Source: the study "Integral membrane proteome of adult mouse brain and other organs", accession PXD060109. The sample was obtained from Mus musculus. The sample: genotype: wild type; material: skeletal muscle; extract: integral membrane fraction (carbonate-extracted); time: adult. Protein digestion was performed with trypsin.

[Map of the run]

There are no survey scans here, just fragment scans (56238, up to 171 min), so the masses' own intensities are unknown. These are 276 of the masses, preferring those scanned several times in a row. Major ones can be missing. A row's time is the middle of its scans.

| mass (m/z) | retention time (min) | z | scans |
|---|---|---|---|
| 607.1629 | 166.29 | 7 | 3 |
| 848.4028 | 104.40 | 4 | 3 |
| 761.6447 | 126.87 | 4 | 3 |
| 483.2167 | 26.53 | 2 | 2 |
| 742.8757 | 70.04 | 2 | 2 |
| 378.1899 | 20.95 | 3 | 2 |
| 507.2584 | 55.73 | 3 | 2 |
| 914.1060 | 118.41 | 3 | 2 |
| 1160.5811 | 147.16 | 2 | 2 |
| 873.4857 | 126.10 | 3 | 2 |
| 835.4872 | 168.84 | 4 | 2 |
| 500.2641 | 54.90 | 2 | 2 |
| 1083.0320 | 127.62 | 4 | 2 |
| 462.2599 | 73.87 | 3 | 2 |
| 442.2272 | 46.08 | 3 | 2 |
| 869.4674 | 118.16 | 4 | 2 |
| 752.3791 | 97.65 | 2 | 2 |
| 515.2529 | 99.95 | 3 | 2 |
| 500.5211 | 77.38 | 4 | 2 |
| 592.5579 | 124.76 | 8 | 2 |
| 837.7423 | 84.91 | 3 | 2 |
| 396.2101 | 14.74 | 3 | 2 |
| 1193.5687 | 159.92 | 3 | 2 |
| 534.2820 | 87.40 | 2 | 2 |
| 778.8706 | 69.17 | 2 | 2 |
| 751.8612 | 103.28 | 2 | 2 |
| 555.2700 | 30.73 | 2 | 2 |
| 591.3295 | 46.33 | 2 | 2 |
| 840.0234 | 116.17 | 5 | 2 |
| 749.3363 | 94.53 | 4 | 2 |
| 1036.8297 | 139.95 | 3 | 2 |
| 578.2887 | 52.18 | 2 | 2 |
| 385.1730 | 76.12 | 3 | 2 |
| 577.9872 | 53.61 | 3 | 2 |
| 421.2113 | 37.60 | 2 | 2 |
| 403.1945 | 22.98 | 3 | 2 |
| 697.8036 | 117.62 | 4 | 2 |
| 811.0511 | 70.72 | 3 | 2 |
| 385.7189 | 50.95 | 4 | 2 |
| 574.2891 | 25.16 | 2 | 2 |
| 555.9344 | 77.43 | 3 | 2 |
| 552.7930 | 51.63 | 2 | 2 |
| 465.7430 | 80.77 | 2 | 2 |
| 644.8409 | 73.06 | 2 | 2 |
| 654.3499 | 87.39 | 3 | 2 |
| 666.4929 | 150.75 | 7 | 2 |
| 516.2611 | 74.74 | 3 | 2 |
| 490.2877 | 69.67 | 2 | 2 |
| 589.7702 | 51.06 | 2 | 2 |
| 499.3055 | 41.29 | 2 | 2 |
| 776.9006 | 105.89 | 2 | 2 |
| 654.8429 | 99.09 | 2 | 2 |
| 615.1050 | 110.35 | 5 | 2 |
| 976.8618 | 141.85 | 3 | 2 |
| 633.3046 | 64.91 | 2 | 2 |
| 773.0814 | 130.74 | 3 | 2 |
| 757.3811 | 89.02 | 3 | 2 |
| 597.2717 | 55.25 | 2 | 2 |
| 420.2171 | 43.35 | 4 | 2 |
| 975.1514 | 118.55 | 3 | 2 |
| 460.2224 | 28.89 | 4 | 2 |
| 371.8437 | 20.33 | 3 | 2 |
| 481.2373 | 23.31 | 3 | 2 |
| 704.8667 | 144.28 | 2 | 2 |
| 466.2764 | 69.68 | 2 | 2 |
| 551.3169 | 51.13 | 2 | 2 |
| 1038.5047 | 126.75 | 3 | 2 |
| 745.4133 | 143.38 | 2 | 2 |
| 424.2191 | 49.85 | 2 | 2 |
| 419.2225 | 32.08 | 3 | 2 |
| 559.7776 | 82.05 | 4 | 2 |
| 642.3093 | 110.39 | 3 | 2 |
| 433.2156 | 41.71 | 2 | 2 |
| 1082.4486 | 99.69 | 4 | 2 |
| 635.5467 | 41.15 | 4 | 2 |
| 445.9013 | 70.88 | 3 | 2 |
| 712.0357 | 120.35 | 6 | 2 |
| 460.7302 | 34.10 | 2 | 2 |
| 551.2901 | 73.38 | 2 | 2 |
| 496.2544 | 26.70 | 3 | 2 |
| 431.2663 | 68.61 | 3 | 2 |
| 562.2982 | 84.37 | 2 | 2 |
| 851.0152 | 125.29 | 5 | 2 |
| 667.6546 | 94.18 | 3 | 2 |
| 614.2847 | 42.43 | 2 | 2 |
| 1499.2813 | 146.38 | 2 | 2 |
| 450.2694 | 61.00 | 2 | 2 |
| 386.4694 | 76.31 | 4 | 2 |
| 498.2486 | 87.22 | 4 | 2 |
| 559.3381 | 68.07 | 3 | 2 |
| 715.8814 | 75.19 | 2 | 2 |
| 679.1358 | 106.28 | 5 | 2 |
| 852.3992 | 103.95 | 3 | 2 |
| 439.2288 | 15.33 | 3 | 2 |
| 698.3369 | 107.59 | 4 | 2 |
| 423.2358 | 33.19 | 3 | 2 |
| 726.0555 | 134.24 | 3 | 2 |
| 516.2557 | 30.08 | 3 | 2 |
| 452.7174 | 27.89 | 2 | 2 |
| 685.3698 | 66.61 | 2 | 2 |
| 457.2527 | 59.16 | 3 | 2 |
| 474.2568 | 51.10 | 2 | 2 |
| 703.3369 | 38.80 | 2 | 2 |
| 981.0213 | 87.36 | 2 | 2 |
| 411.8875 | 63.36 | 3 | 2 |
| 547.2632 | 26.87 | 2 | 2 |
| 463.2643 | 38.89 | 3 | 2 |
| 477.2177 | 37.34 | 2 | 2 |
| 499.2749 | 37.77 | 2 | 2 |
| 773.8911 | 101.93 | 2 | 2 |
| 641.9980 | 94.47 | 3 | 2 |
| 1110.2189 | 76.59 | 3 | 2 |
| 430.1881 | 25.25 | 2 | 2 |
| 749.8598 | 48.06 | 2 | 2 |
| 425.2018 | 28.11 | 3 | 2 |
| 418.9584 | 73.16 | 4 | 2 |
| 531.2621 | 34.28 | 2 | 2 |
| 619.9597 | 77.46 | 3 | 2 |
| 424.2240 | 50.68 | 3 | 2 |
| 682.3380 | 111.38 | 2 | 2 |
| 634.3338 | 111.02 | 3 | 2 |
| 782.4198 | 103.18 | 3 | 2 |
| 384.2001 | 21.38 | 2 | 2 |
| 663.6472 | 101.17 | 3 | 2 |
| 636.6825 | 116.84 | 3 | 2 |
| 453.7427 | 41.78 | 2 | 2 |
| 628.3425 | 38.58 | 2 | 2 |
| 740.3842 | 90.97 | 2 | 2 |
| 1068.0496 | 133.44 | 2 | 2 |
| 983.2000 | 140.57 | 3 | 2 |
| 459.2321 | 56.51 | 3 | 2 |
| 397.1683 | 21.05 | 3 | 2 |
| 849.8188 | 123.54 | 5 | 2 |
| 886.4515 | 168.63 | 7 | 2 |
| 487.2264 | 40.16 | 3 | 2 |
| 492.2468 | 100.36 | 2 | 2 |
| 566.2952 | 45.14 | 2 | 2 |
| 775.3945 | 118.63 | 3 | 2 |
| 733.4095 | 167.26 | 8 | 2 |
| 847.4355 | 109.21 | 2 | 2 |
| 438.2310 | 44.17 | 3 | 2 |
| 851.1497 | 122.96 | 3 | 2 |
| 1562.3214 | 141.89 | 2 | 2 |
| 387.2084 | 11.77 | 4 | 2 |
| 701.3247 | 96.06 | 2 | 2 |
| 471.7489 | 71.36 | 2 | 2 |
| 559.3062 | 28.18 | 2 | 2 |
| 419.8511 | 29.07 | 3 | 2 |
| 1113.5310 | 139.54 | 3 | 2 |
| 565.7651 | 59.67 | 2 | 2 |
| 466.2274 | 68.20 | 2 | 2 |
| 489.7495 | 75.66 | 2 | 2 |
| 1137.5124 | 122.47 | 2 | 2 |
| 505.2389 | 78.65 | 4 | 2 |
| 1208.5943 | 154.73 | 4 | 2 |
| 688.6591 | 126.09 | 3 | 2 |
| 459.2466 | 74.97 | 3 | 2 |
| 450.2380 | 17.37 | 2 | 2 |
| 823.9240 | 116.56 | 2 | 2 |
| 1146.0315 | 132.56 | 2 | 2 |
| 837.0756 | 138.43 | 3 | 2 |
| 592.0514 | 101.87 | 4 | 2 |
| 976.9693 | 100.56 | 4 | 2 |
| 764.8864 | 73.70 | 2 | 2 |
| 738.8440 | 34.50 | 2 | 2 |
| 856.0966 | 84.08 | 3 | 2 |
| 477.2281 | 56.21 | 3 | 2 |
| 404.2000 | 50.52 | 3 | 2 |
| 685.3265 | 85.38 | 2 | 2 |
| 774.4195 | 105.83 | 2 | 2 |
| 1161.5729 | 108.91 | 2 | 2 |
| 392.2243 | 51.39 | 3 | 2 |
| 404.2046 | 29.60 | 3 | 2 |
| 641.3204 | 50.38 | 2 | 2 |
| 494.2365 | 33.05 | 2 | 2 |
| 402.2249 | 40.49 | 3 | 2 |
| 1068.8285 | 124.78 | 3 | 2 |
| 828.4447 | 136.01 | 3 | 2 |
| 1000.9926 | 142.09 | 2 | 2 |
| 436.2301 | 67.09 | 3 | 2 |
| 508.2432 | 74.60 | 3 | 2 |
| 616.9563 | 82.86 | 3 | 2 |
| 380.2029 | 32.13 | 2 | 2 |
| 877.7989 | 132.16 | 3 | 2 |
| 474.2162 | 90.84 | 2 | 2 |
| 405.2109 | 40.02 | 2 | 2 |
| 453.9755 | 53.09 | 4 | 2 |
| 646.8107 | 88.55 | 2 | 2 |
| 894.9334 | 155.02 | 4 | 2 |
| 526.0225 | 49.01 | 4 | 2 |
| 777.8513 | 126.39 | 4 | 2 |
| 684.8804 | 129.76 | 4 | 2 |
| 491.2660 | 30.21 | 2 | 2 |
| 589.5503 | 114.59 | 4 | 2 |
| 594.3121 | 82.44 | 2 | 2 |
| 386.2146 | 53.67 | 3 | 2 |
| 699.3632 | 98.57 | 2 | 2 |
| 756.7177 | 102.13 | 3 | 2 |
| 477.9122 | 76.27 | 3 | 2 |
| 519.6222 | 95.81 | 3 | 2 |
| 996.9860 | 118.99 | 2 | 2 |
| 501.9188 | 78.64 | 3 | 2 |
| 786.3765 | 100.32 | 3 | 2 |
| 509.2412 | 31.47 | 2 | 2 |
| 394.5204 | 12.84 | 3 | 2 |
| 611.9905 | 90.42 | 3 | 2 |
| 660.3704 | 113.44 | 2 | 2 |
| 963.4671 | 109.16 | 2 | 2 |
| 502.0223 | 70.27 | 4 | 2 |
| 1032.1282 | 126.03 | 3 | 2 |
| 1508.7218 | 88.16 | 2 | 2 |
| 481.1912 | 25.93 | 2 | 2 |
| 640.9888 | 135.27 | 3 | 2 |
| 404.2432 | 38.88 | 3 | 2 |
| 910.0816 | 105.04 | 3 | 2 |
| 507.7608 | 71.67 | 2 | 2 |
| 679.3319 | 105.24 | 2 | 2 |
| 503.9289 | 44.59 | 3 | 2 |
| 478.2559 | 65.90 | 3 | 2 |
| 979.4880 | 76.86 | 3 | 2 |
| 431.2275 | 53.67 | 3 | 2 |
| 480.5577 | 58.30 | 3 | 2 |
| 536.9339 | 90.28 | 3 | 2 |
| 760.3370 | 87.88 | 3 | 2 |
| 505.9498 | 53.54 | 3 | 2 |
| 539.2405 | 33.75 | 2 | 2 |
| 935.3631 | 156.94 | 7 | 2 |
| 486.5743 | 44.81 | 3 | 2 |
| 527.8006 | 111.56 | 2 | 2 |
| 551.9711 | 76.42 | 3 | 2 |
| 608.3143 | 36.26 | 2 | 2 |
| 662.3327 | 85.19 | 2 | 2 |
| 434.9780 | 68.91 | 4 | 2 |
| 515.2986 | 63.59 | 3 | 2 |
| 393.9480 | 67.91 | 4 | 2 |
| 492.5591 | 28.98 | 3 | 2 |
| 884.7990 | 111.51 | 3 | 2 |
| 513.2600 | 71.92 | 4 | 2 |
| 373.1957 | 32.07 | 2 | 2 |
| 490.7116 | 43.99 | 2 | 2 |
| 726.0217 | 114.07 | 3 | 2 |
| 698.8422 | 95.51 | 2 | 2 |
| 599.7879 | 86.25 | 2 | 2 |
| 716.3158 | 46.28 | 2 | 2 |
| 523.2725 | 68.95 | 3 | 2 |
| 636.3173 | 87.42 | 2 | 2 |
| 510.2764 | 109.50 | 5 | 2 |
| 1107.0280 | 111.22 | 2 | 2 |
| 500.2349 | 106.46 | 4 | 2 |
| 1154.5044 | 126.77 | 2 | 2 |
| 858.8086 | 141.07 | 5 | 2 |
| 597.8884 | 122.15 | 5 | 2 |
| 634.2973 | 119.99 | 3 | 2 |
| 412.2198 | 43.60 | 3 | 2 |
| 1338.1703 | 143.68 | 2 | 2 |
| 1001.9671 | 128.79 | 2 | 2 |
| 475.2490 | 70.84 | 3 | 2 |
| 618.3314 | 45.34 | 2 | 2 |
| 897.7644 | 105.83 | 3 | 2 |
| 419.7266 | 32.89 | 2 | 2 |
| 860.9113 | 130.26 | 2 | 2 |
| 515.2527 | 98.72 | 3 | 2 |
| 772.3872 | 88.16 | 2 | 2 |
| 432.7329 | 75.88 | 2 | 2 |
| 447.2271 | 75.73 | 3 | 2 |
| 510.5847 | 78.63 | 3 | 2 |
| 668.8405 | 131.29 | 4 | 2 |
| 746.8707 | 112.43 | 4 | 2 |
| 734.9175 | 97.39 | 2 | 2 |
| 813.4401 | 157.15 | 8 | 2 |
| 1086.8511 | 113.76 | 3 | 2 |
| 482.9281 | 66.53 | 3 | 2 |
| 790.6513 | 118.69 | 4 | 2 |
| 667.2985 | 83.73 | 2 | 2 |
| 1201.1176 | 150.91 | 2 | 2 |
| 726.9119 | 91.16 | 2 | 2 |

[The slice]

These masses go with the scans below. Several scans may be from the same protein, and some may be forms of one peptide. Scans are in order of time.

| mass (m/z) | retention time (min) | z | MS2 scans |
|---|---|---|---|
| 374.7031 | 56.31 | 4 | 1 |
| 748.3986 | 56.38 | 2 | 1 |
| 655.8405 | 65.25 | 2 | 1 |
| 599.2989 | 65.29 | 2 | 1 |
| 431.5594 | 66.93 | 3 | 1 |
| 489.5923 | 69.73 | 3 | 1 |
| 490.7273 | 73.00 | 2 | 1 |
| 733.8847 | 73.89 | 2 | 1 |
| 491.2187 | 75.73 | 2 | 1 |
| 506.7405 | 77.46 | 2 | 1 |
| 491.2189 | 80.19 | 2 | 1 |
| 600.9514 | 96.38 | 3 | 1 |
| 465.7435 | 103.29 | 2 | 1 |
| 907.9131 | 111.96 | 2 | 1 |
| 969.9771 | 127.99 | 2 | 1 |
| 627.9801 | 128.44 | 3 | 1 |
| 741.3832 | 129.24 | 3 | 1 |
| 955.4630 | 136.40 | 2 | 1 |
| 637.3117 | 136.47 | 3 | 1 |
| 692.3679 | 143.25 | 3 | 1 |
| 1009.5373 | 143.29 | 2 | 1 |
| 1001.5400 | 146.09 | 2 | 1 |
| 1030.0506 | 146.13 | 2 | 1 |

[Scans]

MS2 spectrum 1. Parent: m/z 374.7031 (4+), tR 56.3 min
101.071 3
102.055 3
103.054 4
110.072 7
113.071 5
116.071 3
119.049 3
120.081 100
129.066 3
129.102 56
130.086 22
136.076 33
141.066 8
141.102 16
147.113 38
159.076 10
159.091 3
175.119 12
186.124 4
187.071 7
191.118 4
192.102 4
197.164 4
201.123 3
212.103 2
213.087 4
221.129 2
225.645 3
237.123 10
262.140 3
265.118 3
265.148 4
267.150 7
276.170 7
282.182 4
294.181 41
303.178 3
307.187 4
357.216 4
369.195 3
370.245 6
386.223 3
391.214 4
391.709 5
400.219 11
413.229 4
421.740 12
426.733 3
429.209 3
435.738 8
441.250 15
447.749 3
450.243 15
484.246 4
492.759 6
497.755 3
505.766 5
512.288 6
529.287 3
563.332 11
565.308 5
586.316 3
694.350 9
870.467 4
Best match: [Carbamidomethyl]-KIAKDEGANAFFK
Assignment confidence: 0.60
Not ruled out: K[Carbamidomethyl]IAKDEGANAFFK, 0.30
Positional isomers that this scan does not fully resolve.
From: ADP/ATP translocase 1 (Slc25a4, P48962)
Ions assigned for the first candidate:
imm. F: 120.08
y1-H2O: 129.10
y2: 294.18
y1: 147.11
y1-NH3: 130.09
b2-H2O^2+: 141.10
y3: 441.25
b7^2+: 400.22
int. EG-CO: 159.08
b8^2+: 435.74
y2-H2O: 276.17
int. EG: 187.07
b7^3+: 267.15
b3: 370.25
b9^2+: 492.76
y4: 512.29
b7-NH3^2+: 391.71
b1: 186.12
b9-NH3^2+: 484.25
b2-NH3: 282.18
b7-H2O^2+: 391.21
b5^2+: 307.19
b8: 870.47
int. GA-CO: 101.07
imm. E: 102.06
b8-H2O^2+: 426.73
int. GA: 129.07
y3^2+: 221.13

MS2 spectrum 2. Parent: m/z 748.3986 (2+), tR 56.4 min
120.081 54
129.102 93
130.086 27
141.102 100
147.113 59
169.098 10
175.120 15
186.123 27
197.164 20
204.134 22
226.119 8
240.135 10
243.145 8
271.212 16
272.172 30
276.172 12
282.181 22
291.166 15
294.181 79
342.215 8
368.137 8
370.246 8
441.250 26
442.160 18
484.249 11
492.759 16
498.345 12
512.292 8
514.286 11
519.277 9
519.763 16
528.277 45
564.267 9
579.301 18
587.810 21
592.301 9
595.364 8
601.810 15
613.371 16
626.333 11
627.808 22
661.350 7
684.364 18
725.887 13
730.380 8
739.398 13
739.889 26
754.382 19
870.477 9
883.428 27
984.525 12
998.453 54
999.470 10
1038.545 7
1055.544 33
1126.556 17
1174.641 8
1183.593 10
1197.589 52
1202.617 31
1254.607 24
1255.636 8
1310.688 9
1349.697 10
Best match: K[Carbamidomethyl]IAKDEGANAFFK
Assignment confidence: 0.45
Not ruled out: [Carbamidomethyl]-KIAKDEGANAFFK, 0.30
Positional isomers that this scan does not fully resolve.
From: ADP/ATP translocase 1 (Slc25a4, P48962), if the peptide is right
Ions assigned for the first candidate:
y1-H2O: 129.10
y2: 294.18
y1: 147.11
y9: 998.45
imm. F: 120.08
y11: 1197.59
b10^2+: 528.28
b10: 1055.54
b11: 1202.62
y1-NH3: 130.09
y8: 883.43
precursor-NH3^2+: 739.89
y3: 441.25
b2-NH3: 282.18
y7: 754.38
y10: 1126.56
b10-NH3^2+: 519.76
a2: 271.21
b9^2+: 492.76
b5: 613.37
b11^2+: 601.81
precursor-H2O^2+: 739.40
b9: 984.53
y2-H2O: 276.17
b4: 498.35
y5: 626.33
b9-NH3^2+: 484.25
b12: 1349.70
y12: 1310.69
b10-H2O^2+: 519.28
b8: 870.48
b3: 370.25
y4: 512.29
b5-H2O: 595.36

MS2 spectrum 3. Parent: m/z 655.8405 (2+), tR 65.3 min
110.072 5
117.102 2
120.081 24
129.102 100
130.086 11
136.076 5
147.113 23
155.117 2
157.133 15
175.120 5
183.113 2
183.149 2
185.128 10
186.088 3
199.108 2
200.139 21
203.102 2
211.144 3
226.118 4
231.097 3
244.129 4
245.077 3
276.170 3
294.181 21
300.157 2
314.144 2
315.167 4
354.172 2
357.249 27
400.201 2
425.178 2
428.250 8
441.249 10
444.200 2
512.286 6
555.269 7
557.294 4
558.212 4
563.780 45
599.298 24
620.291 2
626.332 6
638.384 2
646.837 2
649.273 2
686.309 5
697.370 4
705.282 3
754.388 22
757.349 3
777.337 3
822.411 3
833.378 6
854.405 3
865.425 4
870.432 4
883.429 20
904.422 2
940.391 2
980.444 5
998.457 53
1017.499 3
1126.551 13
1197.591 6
Best match: IAKDEGANAFFK
Assignment confidence: 0.99
From: ADP/ATP translocase 1 (Slc25a4, P48962)
Ions assigned:
y1-H2O: 129.10
y9: 998.46
y10^2+: 563.78
y11^2+: 599.30
imm. F: 120.08
y1: 147.11
y7: 754.39
int. AK: 200.14
y2: 294.18
y8: 883.43
a2: 157.13
y10: 1126.55
y1-NH3: 130.09
b2: 185.13
y3: 441.25
b4: 428.25
y10-NH3^2+: 555.27
y5: 626.33
y4: 512.29
y11: 1197.59
y9-H2O: 980.44
int. KD: 244.13
y8-H2O: 865.43
int. AKD: 315.17
y6: 697.37
b9: 870.43
b5: 557.29
y2-H2O: 276.17
b10: 1017.50
int. AN: 186.09
int. DE: 245.08
int. GANA: 314.14
b8^2+: 400.20
precursor-H2O^2+: 646.84

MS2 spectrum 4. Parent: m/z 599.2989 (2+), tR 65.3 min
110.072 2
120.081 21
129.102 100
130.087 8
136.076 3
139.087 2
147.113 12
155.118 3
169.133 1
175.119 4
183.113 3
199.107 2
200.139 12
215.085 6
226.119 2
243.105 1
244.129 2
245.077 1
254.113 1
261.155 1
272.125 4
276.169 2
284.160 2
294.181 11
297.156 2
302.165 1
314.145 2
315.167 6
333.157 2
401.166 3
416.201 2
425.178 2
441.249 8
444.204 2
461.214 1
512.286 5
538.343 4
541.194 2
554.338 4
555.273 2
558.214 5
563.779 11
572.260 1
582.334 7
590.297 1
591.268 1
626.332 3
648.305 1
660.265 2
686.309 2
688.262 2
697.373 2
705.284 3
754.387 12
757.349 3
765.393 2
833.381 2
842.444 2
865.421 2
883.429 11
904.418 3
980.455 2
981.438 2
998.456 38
Against scan 3, this peptide measures about 113.08 Da lighter. Shared peaks include that scan's y2, y3, y4, y5, y7, y8, y9 and y10^2+. Moved by the same mass: that scan's b4 to 315.17 (b3 here), b5 to 444.20 (b4 here), b9 to 757.35 (b8 here), b10 to 904.42 (b9 here).
Best match: AKDEGANAFFK
Assignment confidence: 0.99
From: ADP/ATP translocase 1 (Slc25a4, P48962)
Ions assigned:
y1-H2O: 129.10
y9: 998.46
imm. F: 120.08
b2: 200.14
y7: 754.39
y1: 147.11
y2: 294.18
y8: 883.43
y10^2+: 563.78
y3: 441.25
y1-NH3: 130.09
b3: 315.17
y4: 512.29
b2-NH3: 183.11
b8: 757.35
y5: 626.33
b9: 904.42
b7: 686.31
b4: 444.20
y9-NH3: 981.44
int. GANA: 314.15
b3-H2O: 297.16
y2-H2O: 276.17
y8-H2O: 865.42
y9-H2O: 980.46
int. KD: 244.13
int. NAF: 333.16
precursor-H2O^2+: 590.30
int. DE: 245.08

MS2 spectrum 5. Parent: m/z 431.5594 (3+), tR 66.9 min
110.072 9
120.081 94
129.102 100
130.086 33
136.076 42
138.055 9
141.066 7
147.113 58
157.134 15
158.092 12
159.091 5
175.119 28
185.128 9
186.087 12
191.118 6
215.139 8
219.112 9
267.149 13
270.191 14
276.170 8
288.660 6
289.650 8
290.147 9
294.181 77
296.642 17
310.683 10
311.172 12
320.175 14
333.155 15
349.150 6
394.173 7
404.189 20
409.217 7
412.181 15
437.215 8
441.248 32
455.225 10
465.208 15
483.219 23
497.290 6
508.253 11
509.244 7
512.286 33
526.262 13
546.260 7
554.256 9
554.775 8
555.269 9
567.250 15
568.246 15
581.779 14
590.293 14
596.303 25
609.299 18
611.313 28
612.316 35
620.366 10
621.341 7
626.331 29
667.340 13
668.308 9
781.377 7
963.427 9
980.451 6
Against scan 3, the neutral mass is about 18.01 Da lighter. Shared peaks include that scan's b2, y1, y2, y3, y4 and y5. Moved by the same mass, divided by the ion's charge: scan 3's y9 to 980.45, y10^2+ to 554.78, y11^2+ to 590.29.
Best match: IAKD[Dehydrated]EGANAFFK
Assignment confidence: 0.65
Not ruled out: IAKDE[Dehydrated]GANAFFK, 0.20
Positional isomers that this scan does not fully resolve.
From: ADP/ATP translocase 1 (Slc25a4, P48962)
Ions assigned for the first candidate:
y1-H2O: 129.10
imm. F: 120.08
y2: 294.18
y1: 147.11
y1-NH3: 130.09
y4: 512.29
y3: 441.25
y5: 626.33
b6: 596.30
y5-NH3: 609.30
int. KD[Dehydrated]EG: 412.18
a2: 157.13
int. NAF: 333.16
y11-NH3^2+: 581.78
y11^2+: 590.29
b7: 667.34
int. AN: 186.09
int. AN-CO: 158.09
b2: 185.13
int. AF: 219.11
y9-NH3: 963.43
b6-H2O^2+: 289.65
y2-H2O: 276.17
y10^2+: 554.78
y10-NH3^2+: 546.26
b8: 781.38
int. AF-CO: 191.12
y9: 980.45

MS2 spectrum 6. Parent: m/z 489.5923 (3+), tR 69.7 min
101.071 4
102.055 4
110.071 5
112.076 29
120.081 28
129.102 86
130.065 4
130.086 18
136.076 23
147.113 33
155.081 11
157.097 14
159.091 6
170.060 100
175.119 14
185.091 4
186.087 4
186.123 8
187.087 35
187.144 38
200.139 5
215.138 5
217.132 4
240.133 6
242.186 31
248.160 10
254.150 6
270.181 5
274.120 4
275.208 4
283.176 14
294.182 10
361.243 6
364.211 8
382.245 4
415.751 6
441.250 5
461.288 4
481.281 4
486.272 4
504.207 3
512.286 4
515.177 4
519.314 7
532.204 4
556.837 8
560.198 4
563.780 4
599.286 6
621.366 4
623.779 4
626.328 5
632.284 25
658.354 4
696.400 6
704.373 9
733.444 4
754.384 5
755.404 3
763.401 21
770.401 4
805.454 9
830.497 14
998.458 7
Against scan 3, this peptide measures about 156.09 Da heavier. Shared peaks include scan 3's y1, y2, y3, y4, y5, y7, y9 and y10^2+.
Best match: [Formyl]-KIAKDEGANAFFK
Assignment confidence: 0.55
Not ruled out: K[Formyl]IAKDEGANAFFK, 0.30
Positional isomers that this scan does not fully resolve.
From: ADP/ATP translocase 1 (Slc25a4, P48962)
Ions assigned for the first candidate:
a1: 129.10
y1: 147.11
a2: 242.19
imm. F: 120.08
y1-NH3: 130.09
b1: 157.10
y2: 294.18
y9: 998.46
y5: 626.33
y7: 754.38
y3: 441.25
b2: 270.18
y4: 512.29
y10^2+: 563.78
imm. E: 102.06
b7: 770.40

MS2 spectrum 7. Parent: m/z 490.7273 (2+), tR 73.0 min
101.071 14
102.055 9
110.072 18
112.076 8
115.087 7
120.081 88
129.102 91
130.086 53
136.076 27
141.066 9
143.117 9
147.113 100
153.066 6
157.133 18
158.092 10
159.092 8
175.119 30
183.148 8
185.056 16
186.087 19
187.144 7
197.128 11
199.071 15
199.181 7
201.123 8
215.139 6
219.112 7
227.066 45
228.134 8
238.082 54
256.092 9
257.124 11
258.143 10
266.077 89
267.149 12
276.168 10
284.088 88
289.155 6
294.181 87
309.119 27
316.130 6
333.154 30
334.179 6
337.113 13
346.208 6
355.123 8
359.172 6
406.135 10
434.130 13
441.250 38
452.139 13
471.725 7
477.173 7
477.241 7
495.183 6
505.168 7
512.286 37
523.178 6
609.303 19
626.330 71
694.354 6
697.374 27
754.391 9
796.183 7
Compared with scan 4, the neutral mass is about 217.14 Da lighter. Recurring here: scan 4's y1, y2, y3, y4, y5 and y7. Shifted by that mass: scan 4's b4 to 227.07 (b2 here).
Best match: D[Dehydrated]EGANAFFK
Assignment confidence: 0.70
Not ruled out: DE[Dehydrated]GANAFFK, 0.20
Positional isomers that this scan does not fully resolve.
From: ADP/ATP translocase 1 (Slc25a4, P48962)
Ions assigned for the first candidate:
y1: 147.11
y1-H2O: 129.10
b3-H2O: 266.08
b3: 284.09
imm. F: 120.08
y2: 294.18
y5: 626.33
y1-NH3: 130.09
b2: 227.07
y3: 441.25
y4: 512.29
int. NAF: 333.15
y5-NH3: 609.30
int. AN: 186.09
a2: 199.07
b4-H2O: 337.11
b5-NH3: 452.14
int. ANA: 257.12
int. AN-CO: 158.09
a3: 256.09
y7: 754.39
imm. E: 102.06
b4: 355.12
int. AF: 219.11
b6-NH3: 523.18

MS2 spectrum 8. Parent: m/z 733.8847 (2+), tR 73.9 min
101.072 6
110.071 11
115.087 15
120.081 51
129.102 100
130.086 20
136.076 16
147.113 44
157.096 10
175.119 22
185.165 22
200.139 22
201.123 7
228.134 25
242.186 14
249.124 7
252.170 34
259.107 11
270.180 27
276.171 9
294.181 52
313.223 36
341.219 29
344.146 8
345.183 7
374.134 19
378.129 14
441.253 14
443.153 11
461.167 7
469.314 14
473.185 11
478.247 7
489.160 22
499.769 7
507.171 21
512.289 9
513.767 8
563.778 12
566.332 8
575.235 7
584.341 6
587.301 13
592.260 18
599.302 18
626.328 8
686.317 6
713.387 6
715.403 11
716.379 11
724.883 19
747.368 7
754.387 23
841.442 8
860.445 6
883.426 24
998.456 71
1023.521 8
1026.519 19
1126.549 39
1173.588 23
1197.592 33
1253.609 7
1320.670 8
Relative to scan 3, this peptide measures about 156.09 Da heavier. The peaks in common include scan 3's y5, y7, y8, y9, y10, y10^2+, y11 and y11^2+. Moved by the same mass, divided by the ion's charge: scan 3's b2 to 341.22 (b3 here), b4 to 584.34 (b5 here), b5 to 713.39 (b6 here), b8^2+ to 478.25 (b9^2+ here), b9 to 1026.52 (b10 here).
Best match: [Formyl]-KIAKDEGANAFFK
Assignment confidence: 0.85
From: ADP/ATP translocase 1 (Slc25a4, P48962)
Ions assigned:
a1: 129.10
y9: 998.46
y2: 294.18
imm. F: 120.08
y1: 147.11
y10: 1126.55
a3: 313.22
b2-H2O: 252.17
y11: 1197.59
b3: 341.22
b2: 270.18
y8: 883.43
y7: 754.39
b11: 1173.59
int. AK: 200.14
y1-NH3: 130.09
precursor-H2O^2+: 724.88
b10: 1026.52
y11^2+: 599.30
b4: 469.31
y3: 441.25
a2: 242.19
b11^2+: 587.30
y10^2+: 563.78
b1: 157.10
y4: 512.29
y2-H2O: 276.17
b10^2+: 513.77
b8: 841.44
b5-H2O: 566.33
b12: 1320.67
y5: 626.33
b9^2+: 478.25
b6: 713.39
b5: 584.34

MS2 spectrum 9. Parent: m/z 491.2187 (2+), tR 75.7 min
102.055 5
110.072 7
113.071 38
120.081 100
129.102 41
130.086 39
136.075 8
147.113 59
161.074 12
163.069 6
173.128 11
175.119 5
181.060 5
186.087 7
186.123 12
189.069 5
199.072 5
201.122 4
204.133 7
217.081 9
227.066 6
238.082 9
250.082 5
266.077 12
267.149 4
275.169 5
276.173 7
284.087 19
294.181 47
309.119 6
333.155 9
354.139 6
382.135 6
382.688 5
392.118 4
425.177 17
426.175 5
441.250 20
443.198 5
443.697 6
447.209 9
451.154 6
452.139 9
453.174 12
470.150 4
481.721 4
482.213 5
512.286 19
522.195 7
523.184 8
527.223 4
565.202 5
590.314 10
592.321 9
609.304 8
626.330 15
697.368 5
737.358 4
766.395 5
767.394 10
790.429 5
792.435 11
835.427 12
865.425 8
Best match: not identified

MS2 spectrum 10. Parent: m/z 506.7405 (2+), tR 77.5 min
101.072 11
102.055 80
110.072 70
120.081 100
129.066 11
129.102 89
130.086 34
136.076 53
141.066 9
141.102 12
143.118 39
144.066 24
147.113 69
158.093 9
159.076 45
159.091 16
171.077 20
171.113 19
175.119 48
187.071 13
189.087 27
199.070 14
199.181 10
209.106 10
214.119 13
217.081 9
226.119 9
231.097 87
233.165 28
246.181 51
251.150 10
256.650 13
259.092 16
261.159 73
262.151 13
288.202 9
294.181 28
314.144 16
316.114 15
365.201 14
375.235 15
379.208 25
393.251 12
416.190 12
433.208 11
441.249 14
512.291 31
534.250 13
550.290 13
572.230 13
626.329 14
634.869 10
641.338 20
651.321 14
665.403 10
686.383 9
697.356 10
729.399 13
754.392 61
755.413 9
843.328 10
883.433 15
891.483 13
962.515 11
Best match: unknown

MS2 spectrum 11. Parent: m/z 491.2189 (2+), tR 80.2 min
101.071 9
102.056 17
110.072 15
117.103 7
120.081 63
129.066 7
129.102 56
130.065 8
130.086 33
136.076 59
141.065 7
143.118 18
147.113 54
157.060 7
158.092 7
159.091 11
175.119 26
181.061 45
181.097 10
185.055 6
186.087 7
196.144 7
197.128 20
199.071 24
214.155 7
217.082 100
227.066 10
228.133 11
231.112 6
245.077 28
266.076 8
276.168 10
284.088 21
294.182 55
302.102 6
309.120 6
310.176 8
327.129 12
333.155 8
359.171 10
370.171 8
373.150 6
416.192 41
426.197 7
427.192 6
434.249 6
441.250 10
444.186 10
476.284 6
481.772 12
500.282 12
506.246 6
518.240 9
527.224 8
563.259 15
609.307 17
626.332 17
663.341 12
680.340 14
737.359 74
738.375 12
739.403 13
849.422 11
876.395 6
Relative to scan 4, this peptide measures about 216.16 Da lighter. The peaks in common include scan 4's y1, y2 and y3.
Best match: DEGAN[Ammonia-loss]AFFK
Assignment confidence: 0.65
From: ADP/ATP translocase 1 (Slc25a4, P48962), if the peptide is right
Ions assigned:
a2: 217.08
y7: 737.36
imm. F: 120.08
y1-H2O: 129.10
y2: 294.18
y1: 147.11
y1-NH3: 130.09
b2: 245.08
b3-H2O: 284.09
y5: 609.31
imm. E: 102.06
y6: 680.34
y3: 441.25
b2-H2O: 227.07
int. GA-CO: 101.07
int. GA: 129.07
b3: 302.10

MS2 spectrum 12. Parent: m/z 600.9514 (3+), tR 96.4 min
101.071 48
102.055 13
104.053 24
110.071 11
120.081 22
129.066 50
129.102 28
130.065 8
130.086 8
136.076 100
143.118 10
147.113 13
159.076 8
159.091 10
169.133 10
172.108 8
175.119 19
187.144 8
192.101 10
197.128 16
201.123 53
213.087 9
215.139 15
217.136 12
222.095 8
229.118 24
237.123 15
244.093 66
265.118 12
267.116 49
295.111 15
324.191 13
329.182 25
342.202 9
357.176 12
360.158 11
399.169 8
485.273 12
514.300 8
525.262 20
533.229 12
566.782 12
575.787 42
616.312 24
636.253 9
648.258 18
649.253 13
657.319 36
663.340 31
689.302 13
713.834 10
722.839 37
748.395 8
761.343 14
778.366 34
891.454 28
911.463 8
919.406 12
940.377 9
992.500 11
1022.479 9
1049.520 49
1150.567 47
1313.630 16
Best match: GADIMYTGTLDC[Propionamide]WRK
Assignment confidence: 0.70
From: ADP/ATP translocase 1 (Slc25a4, P48962), if the peptide is right
Ions assigned:
imm. Y: 136.08
b3: 244.09
int. DI-CO: 201.12
b2: 129.07
int. MY-CO: 267.12
y8: 1049.52
a2: 101.07
y9: 1150.57
y9^2+: 575.79
y11^2+: 722.84
y10^2+: 657.32
y5: 778.37
y4: 663.34
y1-H2O: 129.10
y6: 891.45
a4: 329.18
imm. M: 104.05
int. DI: 229.12
y8^2+: 525.26
int. TL-H2O: 197.13
y10: 1313.63
int. YT-CO: 237.12
int. TL: 215.14
int. MY: 295.11
y5-NH3: 761.34
y1: 147.11
y9-H2O^2+: 566.78
int. YT: 265.12
b4: 357.18
y7: 992.50
int. DIM: 360.16
y11-H2O^2+: 713.83
imm. W: 159.09
int. TL-CO: 187.14
int. TG: 159.08
y1-NH3: 130.09

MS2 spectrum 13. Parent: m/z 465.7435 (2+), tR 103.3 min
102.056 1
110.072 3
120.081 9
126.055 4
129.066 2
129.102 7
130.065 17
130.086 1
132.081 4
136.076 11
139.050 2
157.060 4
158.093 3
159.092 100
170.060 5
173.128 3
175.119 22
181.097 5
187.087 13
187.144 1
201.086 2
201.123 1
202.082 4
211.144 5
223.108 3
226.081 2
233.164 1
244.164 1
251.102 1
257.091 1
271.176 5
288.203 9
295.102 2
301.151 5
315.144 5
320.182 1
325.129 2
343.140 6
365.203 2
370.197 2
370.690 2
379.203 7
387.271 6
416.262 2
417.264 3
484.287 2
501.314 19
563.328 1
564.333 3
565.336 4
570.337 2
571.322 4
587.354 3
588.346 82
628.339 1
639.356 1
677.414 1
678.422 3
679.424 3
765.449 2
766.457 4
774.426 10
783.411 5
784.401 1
Best match: [Formyl]-GAWSNVLR
Assignment confidence: 0.85
From: ADP/ATP translocase 1 (Slc25a4, P48962) (or a close relative)
Ions assigned:
imm. W: 159.09
y5: 588.35
y1: 175.12
y4: 501.31
y6: 774.43
y2: 288.20
y6-NH3^2+: 379.20
b3: 343.14
y3: 387.27
a3: 315.14
y2-NH3: 271.18
int. SNV: 301.15
int. SN: 202.08
y5-NH3: 571.32
b2: 157.06
y1-NH3: 158.09
b2-H2O: 139.05
y5-H2O: 570.34
b3-H2O: 325.13
y4-NH3: 484.29
a2: 129.07

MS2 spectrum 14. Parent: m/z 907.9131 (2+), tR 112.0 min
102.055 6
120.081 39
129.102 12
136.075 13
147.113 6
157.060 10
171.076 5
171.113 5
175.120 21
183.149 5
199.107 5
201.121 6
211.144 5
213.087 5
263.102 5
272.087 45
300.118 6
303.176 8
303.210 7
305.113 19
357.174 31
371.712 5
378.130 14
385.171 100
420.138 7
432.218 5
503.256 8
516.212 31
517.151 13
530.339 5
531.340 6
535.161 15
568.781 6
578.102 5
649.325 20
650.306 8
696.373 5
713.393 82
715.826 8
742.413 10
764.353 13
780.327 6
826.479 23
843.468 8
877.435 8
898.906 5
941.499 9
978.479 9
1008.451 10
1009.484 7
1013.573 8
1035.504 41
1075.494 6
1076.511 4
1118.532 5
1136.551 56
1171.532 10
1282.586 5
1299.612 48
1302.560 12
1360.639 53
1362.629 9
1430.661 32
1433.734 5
Best match: [Formyl]-GADIMYTGTLDC[Carbamidomethyl]WRK
Assignment confidence: 0.85
From: ADP/ATP translocase 1 (Slc25a4, P48962)
Ions assigned:
b4: 385.17
y9: 1136.55
y10: 1299.61
b3: 272.09
y8: 1035.50
y11: 1430.66
b5: 516.21
a4: 357.17
y4: 649.33
y5: 764.35
imm. Y: 136.08
y1-H2O: 129.10
b2: 157.06
y7: 978.48
y6: 877.44
y10^2+: 650.31
y11^2+: 715.83
y2: 303.21
y1: 147.11
y9^2+: 568.78
b7: 780.33
y10-NH3: 1282.59
y9-H2O: 1118.53
precursor-H2O^2+: 898.91

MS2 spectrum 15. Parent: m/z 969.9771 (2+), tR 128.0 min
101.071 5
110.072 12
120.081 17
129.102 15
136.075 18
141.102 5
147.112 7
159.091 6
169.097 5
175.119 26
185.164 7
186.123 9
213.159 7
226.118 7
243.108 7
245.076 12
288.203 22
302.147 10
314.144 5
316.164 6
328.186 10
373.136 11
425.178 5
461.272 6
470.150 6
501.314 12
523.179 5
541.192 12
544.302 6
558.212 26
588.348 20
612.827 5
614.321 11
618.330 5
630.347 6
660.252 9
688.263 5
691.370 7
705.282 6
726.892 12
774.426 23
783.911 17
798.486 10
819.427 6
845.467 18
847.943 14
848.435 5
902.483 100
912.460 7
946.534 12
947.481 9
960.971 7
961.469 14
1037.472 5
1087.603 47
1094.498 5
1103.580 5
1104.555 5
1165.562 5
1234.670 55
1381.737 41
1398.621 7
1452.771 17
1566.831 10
Relative to scan 13, the neutral mass is about 1008.47 Da heavier. Recurring here: that scan's y1, y2, y4, y5 and y6.
Best match: DEGANAFFK[Carbamidomethyl]GAWSNVLR
Assignment confidence: 0.90
From: ADP/ATP translocase 1 (Slc25a4, P48962)
Ions assigned:
y8: 902.48
y10: 1234.67
y9: 1087.60
y11: 1381.74
y1: 175.12
b6: 558.21
y6: 774.43
y2: 288.20
y5: 588.35
y7: 845.47
y12: 1452.77
imm. F: 120.08
y13^2+: 783.91
precursor-NH3^2+: 961.47
y15^2+: 847.94
y4: 501.31
b2: 245.08
y12^2+: 726.89
b6-NH3: 541.19
b4: 373.14
y13: 1566.83
int. VL-CO: 185.16
int. VL: 213.16
y16^2+: 912.46
y11^2+: 691.37
int. GAN: 243.11
precursor-H2O^2+: 960.97
imm. W: 159.09
y14^2+: 819.43
b7: 705.28
y9^2+: 544.30
b5-NH3: 470.15
b9: 1037.47
b10: 1094.50
b7-NH3: 688.26
int. GANA: 314.14

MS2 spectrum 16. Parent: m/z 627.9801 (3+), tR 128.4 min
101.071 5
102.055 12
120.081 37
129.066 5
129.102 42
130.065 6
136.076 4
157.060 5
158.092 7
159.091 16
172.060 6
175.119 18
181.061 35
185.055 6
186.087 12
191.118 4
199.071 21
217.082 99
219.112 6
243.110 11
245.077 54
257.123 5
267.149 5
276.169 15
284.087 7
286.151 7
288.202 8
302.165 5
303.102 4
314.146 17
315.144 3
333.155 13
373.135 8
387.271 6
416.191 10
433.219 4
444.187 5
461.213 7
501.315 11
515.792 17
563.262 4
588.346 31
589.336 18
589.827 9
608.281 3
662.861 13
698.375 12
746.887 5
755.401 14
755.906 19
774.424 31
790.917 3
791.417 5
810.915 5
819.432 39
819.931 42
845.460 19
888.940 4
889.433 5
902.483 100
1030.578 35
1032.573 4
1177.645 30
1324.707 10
Compared with scan 15, this peptide measures about 57.02 Da lighter. Recurring here: scan 15's b4, y1, y2, y4, y5, y6, y7 and y8. Shifted by that mass, divided by the ion's charge: scan 15's y9 to 1030.58, y9^2+ to 515.79, y10 to 1177.65, y11 to 1324.71, y11^2+ to 662.86.
Best match: DEGANAFFKGAWSNVLR
Assignment confidence: 0.99
From: ADP/ATP translocase 1 (Slc25a4, P48962)
Ions assigned:
y8: 902.48
a2: 217.08
b2: 245.08
y15^2+ iso1: 819.93
y15^2+: 819.43
imm. F: 120.08
y9: 1030.58
y6: 774.42
y5: 588.35
y10: 1177.65
y7: 845.46
y13^2+ iso1: 755.91
y1: 175.12
int. GANA: 314.15
y9^2+: 515.79
imm. W: 159.09
int. FK: 276.17
y13^2+: 755.40
int. NAF: 333.16
y11^2+: 662.86
imm. E: 102.06
int. AN: 186.09
y12^2+: 698.38
int. GAN: 243.11
y4: 501.32
y11: 1324.71
b4: 373.14
y2: 288.20
y1-NH3: 158.09
b3-H2O: 284.09
y3: 387.27
int. AF: 219.11
y14^2+ iso1: 791.42
int. GA: 129.07
y15-NH3^2+: 810.92
int. GA-CO: 101.07
y13-NH3^2+: 746.89
int. ANA: 257.12
int. AF-CO: 191.12
y14^2+: 790.92
int. GAW: 315.14

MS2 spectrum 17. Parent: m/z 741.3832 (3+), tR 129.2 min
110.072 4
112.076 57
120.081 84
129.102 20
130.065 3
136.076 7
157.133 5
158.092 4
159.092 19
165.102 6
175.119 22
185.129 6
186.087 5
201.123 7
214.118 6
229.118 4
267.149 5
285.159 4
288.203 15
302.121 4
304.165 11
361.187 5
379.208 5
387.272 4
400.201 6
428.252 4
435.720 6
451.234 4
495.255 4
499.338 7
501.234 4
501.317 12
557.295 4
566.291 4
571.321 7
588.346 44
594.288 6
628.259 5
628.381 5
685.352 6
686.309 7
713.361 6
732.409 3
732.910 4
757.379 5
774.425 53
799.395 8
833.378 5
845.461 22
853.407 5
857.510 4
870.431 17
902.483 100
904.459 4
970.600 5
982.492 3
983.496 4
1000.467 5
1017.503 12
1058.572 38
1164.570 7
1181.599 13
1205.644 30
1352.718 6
Compared with scan 13, the neutral mass is about 1291.66 Da heavier. Recurring here: scan 13's y1, y2, y3, y4, y5 and y6.
Best match: IAKDEGANAFFK[Formyl]GAWSNVLR
Assignment confidence: 0.90
From: ADP/ATP translocase 1 (Slc25a4, P48962)
Ions assigned:
y8: 902.48
imm. F: 120.08
y6: 774.43
y5: 588.35
y9: 1058.57
y10: 1205.64
y7: 845.46
y1: 175.12
imm. W: 159.09
b9: 870.43
y2: 288.20
y4: 501.32
b10: 1017.50
int. FK[Formyl]: 304.17
b8: 799.40
y5-NH3: 571.32
b11: 1164.57
b7: 685.35
int. K[Formyl]G: 214.12
b9^2+: 435.72
b2: 185.13
b8^2+: 400.20
y11: 1352.72
b10-NH3: 1000.47
int. FK[Formyl]G: 361.19
y6-NH3^2+: 379.21
b9-NH3: 853.41
a2: 157.13
int. AN: 186.09
y3: 387.27
b5: 557.30
int. FFK[Formyl]: 451.23
y1-NH3: 158.09
b4: 428.25

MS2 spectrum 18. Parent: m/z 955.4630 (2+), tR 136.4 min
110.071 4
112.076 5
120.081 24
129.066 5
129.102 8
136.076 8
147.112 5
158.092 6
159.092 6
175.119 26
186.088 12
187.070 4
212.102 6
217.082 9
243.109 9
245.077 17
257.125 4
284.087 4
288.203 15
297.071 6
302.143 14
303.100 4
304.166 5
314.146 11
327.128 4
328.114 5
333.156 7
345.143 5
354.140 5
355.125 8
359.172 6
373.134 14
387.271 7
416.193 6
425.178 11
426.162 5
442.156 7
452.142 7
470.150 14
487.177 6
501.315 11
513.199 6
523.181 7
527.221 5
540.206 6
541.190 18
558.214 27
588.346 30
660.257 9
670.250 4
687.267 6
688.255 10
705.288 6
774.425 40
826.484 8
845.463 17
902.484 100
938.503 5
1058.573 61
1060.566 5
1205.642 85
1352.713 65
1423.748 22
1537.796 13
Against scan 16, this peptide measures about 27.99 Da heavier. The peaks in common include that scan's y1, y2, y3, y4, y5, y6, y7 and y8. Moved by the same mass: scan 16's y9 to 1058.57, y10 to 1205.64, y11 to 1352.71.
Best match: DEGANAFFK[Formyl]GAWSNVLR
Assignment confidence: 0.90
From: ADP/ATP translocase 1 (Slc25a4, P48962)
Ions assigned:
y8: 902.48
y10: 1205.64
y11: 1352.71
y9: 1058.57
y6: 774.43
y5: 588.35
b6: 558.21
y1: 175.12
imm. F: 120.08
y12: 1423.75
b6-NH3: 541.19
y7: 845.46
b2: 245.08
y2: 288.20
b4: 373.13
b5-NH3: 470.15
y13: 1537.80
int. AN: 186.09
y4: 501.32
int. GANA: 314.15
b7-NH3: 688.26
int. GAN: 243.11
a2: 217.08
b4-H2O: 355.13
int. NAF: 333.16
y3: 387.27
b5: 487.18
b7: 705.29
b7-H2O: 687.27
b6-H2O: 540.21
imm. W: 159.09
y1-NH3: 158.09
int. GA: 129.07
int. FK[Formyl]: 304.17
a4: 345.14
int. ANA: 257.13
b3-H2O: 284.09
int. EG: 187.07

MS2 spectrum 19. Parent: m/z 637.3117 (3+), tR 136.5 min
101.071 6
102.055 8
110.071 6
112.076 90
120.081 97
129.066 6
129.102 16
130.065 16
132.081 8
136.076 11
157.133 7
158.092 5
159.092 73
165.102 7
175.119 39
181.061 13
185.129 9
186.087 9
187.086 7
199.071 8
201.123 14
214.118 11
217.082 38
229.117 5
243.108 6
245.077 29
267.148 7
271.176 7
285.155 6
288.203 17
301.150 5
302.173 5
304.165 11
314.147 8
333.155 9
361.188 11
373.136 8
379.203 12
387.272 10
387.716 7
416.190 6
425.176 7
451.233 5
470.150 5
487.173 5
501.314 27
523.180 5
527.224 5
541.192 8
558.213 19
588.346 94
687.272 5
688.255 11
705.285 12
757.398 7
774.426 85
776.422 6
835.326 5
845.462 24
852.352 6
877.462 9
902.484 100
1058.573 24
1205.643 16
Same neutral mass as scan 18, in a different charge state and at about the same time. The peaks in common include that scan's y3, y4, y5, y6, y7, y8, y9 and y10.
Best match: DEGANAFFK[Formyl]GAWSNVLR
Assignment confidence: 0.90
From: ADP/ATP translocase 1 (Slc25a4, P48962)
Ions assigned:
y8: 902.48
imm. F: 120.08
y5: 588.35
y6: 774.43
imm. W: 159.09
y1: 175.12
a2: 217.08
b2: 245.08
y4: 501.31
y7: 845.46
y9: 1058.57
b6: 558.21
y2: 288.20
y10: 1205.64
b7: 705.29
y6-NH3^2+: 379.20
b7-NH3: 688.26
int. FK[Formyl]G: 361.19
int. FK[Formyl]: 304.17
int. K[Formyl]G: 214.12
y3: 387.27
int. AN: 186.09
int. NAF: 333.16
b6-NH3: 541.19
imm. E: 102.06
int. GANA: 314.15
b4: 373.14
y6-NH3: 757.40
y6^2+: 387.72
y2-NH3: 271.18
int. GAN: 243.11
b8: 852.35
int. K[Formyl]GA: 285.16
int. GA: 129.07
int. GA-CO: 101.07
int. SNV: 301.15
y1-NH3: 158.09
b8-NH3: 835.33
int. FFK[Formyl]: 451.23
b7-H2O: 687.27
b5-NH3: 470.15

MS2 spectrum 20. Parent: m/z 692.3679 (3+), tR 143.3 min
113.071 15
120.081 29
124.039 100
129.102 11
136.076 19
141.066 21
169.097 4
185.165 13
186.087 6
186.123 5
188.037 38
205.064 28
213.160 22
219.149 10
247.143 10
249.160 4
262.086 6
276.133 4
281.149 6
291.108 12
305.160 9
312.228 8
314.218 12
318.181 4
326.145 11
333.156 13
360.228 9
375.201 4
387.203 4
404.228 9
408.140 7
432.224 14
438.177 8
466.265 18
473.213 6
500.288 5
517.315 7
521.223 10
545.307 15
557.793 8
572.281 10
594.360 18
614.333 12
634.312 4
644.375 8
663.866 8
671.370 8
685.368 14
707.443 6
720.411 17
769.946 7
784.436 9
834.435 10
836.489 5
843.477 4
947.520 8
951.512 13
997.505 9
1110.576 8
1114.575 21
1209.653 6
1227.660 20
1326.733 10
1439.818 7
Best match: GM[Oxidation]GGAFVLVLYDEIKK[Carbamidomethyl]YV
Assignment confidence: 0.85
From: ADP/ATP translocase 1 (Slc25a4, P48962)
Ions assigned:
imm. F: 120.08
b2: 205.06
y8: 1114.58
b2-CH4SO: 141.07
y9: 1227.66
imm. Y: 136.08
y3: 466.27
y4: 594.36
y11^2+: 720.41
b8-CH4SO: 685.37
int. GGAF: 333.16
y7: 951.51
y9^2+: 614.33
b5-CH4SO: 326.15
y10: 1326.73
b7-CH4SO: 572.28
int. LYDE: 521.22
int. FVL: 360.23
b9-CH4SO: 784.44
y8^2+: 557.79
y10^2+: 663.87
int. VLV: 312.23
int. YDE: 408.14
y12^2+: 769.95
y11: 1439.82
int. GGA: 186.09
y5: 707.44
y9-H2O: 1209.65
b6-CH4SO: 473.21
b3: 262.09
y2: 281.15
y6: 836.49
int. AFV: 318.18
y13^2+: 843.48
int. GAF: 276.13
int. GAFV: 375.20

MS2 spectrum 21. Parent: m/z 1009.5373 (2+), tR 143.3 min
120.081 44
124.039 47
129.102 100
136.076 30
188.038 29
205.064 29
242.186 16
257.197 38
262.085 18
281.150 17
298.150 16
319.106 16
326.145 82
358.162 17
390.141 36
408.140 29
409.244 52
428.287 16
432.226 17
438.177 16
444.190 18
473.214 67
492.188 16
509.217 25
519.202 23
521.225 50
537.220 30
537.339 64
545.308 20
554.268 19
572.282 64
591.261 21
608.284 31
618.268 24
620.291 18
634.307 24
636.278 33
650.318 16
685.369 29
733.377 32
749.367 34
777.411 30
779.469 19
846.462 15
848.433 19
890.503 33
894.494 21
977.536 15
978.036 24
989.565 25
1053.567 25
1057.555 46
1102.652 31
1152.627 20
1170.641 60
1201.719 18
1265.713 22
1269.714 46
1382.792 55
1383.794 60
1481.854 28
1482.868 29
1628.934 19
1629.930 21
Relative to scan 20, the neutral mass is about 57.02 Da lighter. The peaks in common include scan 20's b2, b3 and y2. Shifted by that mass: scan 20's y3 to 409.24, y4 to 537.34, y6 to 779.47, y7 to 894.49, y8 to 1057.56.
Best match: GM[Oxidation]GGAFVLVLYDEIKKYV
Assignment confidence: 0.99
From: ADP/ATP translocase 1 (Slc25a4, P48962)
Ions assigned:
b5-CH4SO: 326.15
b6-CH4SO: 473.21
b7-CH4SO: 572.28
y4: 537.34
y11 iso1: 1383.79
y9: 1170.64
y11: 1382.79
y3: 409.24
int. LYDE: 521.23
y10: 1269.71
y8: 1057.56
imm. F: 120.08
b5: 390.14
b8: 749.37
b7: 636.28
a7: 608.28
b6: 537.22
imm. Y: 136.08
int. YDE: 408.14
b8-CH4SO: 685.37
b2: 205.06
y12 iso1: 1482.87
y12: 1481.85
a6: 509.22
precursor-CH4SO^2+ iso1: 978.04
b7-H2O: 618.27
b6-H2O: 519.20
y13 iso1: 1629.93
y7: 894.49
y9-H2O: 1152.63
b9: 848.43
y13: 1628.93
y6: 779.47
b3: 262.09
y2: 281.15
int. DEI: 358.16
b4: 319.11
precursor-CH4SO^2+: 977.54

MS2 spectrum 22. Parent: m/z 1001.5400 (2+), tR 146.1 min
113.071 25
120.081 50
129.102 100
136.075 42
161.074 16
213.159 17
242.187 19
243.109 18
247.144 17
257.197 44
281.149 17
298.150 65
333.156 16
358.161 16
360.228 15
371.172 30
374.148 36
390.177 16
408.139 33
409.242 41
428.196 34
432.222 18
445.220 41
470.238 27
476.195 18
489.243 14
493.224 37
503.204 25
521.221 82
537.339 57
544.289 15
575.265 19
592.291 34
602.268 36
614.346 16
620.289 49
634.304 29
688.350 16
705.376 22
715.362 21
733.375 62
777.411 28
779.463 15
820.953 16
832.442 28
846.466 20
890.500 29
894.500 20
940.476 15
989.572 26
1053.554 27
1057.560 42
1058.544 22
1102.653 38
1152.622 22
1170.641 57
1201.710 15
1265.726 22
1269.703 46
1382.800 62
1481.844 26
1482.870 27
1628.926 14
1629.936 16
Relative to scan 21, this peptide measures about 15.99 Da lighter. Recurring here: scan 21's y6, y7, y8, y9, y10, y11, y12 and y13. Shifted by that mass: that scan's b5 to 374.15, b6 to 521.22, b7 to 620.29, b8 to 733.38, b9 to 832.44.
Best match: GMGGAFVLVLYDEIKKYV
Assignment confidence: 0.99
From: ADP/ATP translocase 1 (Slc25a4, P48962)
Ions assigned:
b6: 521.22
y11: 1382.80
b8: 733.38
y9: 1170.64
y4: 537.34
imm. F: 120.08
b7: 620.29
y10: 1269.70
int. KK: 257.20
y8: 1057.56
imm. Y: 136.08
y3: 409.24
a6: 493.22
b7-H2O: 602.27
b5: 374.15
a7: 592.29
int. YDE: 408.14
b9: 832.44
y12: 1481.84
b6-H2O: 503.20
y9-H2O: 1152.62
a8: 705.38
b8-H2O: 715.36
y7: 894.50
int. IK: 242.19
int. VL: 213.16
y2: 281.15
int. FV: 247.14
int. GGAF: 333.16
int. DEI: 358.16
a2: 161.07
y13 iso1: 1629.94
int. FVL: 360.23
y6: 779.46
y13: 1628.93

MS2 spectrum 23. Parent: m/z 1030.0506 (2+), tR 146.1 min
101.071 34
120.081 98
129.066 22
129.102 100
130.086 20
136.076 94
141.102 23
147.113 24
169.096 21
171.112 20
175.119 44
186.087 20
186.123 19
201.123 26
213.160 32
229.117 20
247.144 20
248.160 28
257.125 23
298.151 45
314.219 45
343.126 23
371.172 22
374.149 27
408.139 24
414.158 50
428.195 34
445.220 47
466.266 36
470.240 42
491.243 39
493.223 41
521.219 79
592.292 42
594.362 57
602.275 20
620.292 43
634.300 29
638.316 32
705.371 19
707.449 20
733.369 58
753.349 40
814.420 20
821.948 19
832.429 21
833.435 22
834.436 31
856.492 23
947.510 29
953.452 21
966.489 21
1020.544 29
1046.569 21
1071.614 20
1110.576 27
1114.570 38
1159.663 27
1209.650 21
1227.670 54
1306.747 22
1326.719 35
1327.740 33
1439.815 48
Against scan 22, this peptide measures about 57.02 Da heavier. Recurring here: scan 22's b5, b6, b7, b8 and b9. Moved by the same mass: that scan's y3 to 466.27, y4 to 594.36, y8 to 1114.57, y9 to 1227.67, y10 to 1326.72.
Best match: GMGGAFVLVLYDEIKK[Carbamidomethyl]YV
Assignment confidence: 0.70
From: ADP/ATP translocase 1 (Slc25a4, P48962), if the peptide is right
Ions assigned:
imm. F: 120.08
imm. Y: 136.08
b6: 521.22
b8: 733.37
y4: 594.36
y9: 1227.67
y11: 1439.82
b7: 620.29
a7: 592.29
a6: 493.22
y8: 1114.57
y3: 466.27
y10: 1326.72
b5: 374.15
int. YDE: 408.14
b9 iso1: 833.44
y9-H2O: 1209.65
b9: 832.43
b9-H2O: 814.42
int. GGA: 186.09
b7-H2O: 602.28
y5: 707.45
a8: 705.37

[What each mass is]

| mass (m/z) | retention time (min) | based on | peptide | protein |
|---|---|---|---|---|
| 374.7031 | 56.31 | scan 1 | [Carbamidomethyl]-KIAKDEGANAFFK (site uncertain) | Slc25a4 |
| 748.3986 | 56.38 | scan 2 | K[Carbamidomethyl]IAKDEGANAFFK (only a guess) | Slc25a4, if the peptide is right |
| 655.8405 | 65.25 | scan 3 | IAKDEGANAFFK | Slc25a4 |
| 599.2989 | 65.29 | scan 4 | AKDEGANAFFK | Slc25a4 |
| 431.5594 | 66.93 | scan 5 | IAKD[Dehydrated]EGANAFFK (site uncertain) | Slc25a4 |
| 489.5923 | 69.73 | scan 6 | [Formyl]-KIAKDEGANAFFK (site uncertain) | Slc25a4 |
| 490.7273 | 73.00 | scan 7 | D[Dehydrated]EGANAFFK (site uncertain) | Slc25a4 |
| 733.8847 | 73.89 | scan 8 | [Formyl]-KIAKDEGANAFFK | Slc25a4 |
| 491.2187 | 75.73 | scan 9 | no label | - |
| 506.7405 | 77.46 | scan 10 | no label | - |
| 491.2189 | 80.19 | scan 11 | DEGAN[Ammonia-loss]AFFK (uncertain) | Slc25a4, if the peptide is right |
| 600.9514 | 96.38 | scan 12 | GADIMYTGTLDC[Propionamide]WRK (uncertain) | Slc25a4, if the peptide is right |
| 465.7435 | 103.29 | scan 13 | [Formyl]-GAWSNVLR | Slc25a4 (or a close relative) |
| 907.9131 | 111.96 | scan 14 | [Formyl]-GADIMYTGTLDC[Carbamidomethyl]WRK | Slc25a4 |
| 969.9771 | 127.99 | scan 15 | DEGANAFFK[Carbamidomethyl]GAWSNVLR | Slc25a4 |
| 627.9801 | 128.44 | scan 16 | DEGANAFFKGAWSNVLR | Slc25a4 |
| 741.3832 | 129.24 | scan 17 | IAKDEGANAFFK[Formyl]GAWSNVLR | Slc25a4 |
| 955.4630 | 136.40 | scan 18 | DEGANAFFK[Formyl]GAWSNVLR | Slc25a4 |
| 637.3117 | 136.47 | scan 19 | DEGANAFFK[Formyl]GAWSNVLR | Slc25a4 |
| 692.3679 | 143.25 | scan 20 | GM[Oxidation]GGAFVLVLYDEIKK[Carbamidomethyl]YV | Slc25a4 |
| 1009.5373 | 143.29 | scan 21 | GM[Oxidation]GGAFVLVLYDEIKKYV | Slc25a4 |
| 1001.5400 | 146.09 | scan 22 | GMGGAFVLVLYDEIKKYV | Slc25a4 |
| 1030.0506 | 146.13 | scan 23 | GMGGAFVLVLYDEIKK[Carbamidomethyl]YV (uncertain) | Slc25a4, if the peptide is right |

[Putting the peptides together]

- Scans 1, 3, 4, 5, 6, 7, 8, 13, 14, 15, 16, 17, 18, 19, 20, 21 and 22: 9 peptides of ADP/ATP translocase 1 (Slc25a4, P48962). These scans cover residues 246-298 of its 298 residues. 1 of the peptides could also come from a close relative. Scans 2, 11, 12 and 23 may belong here too.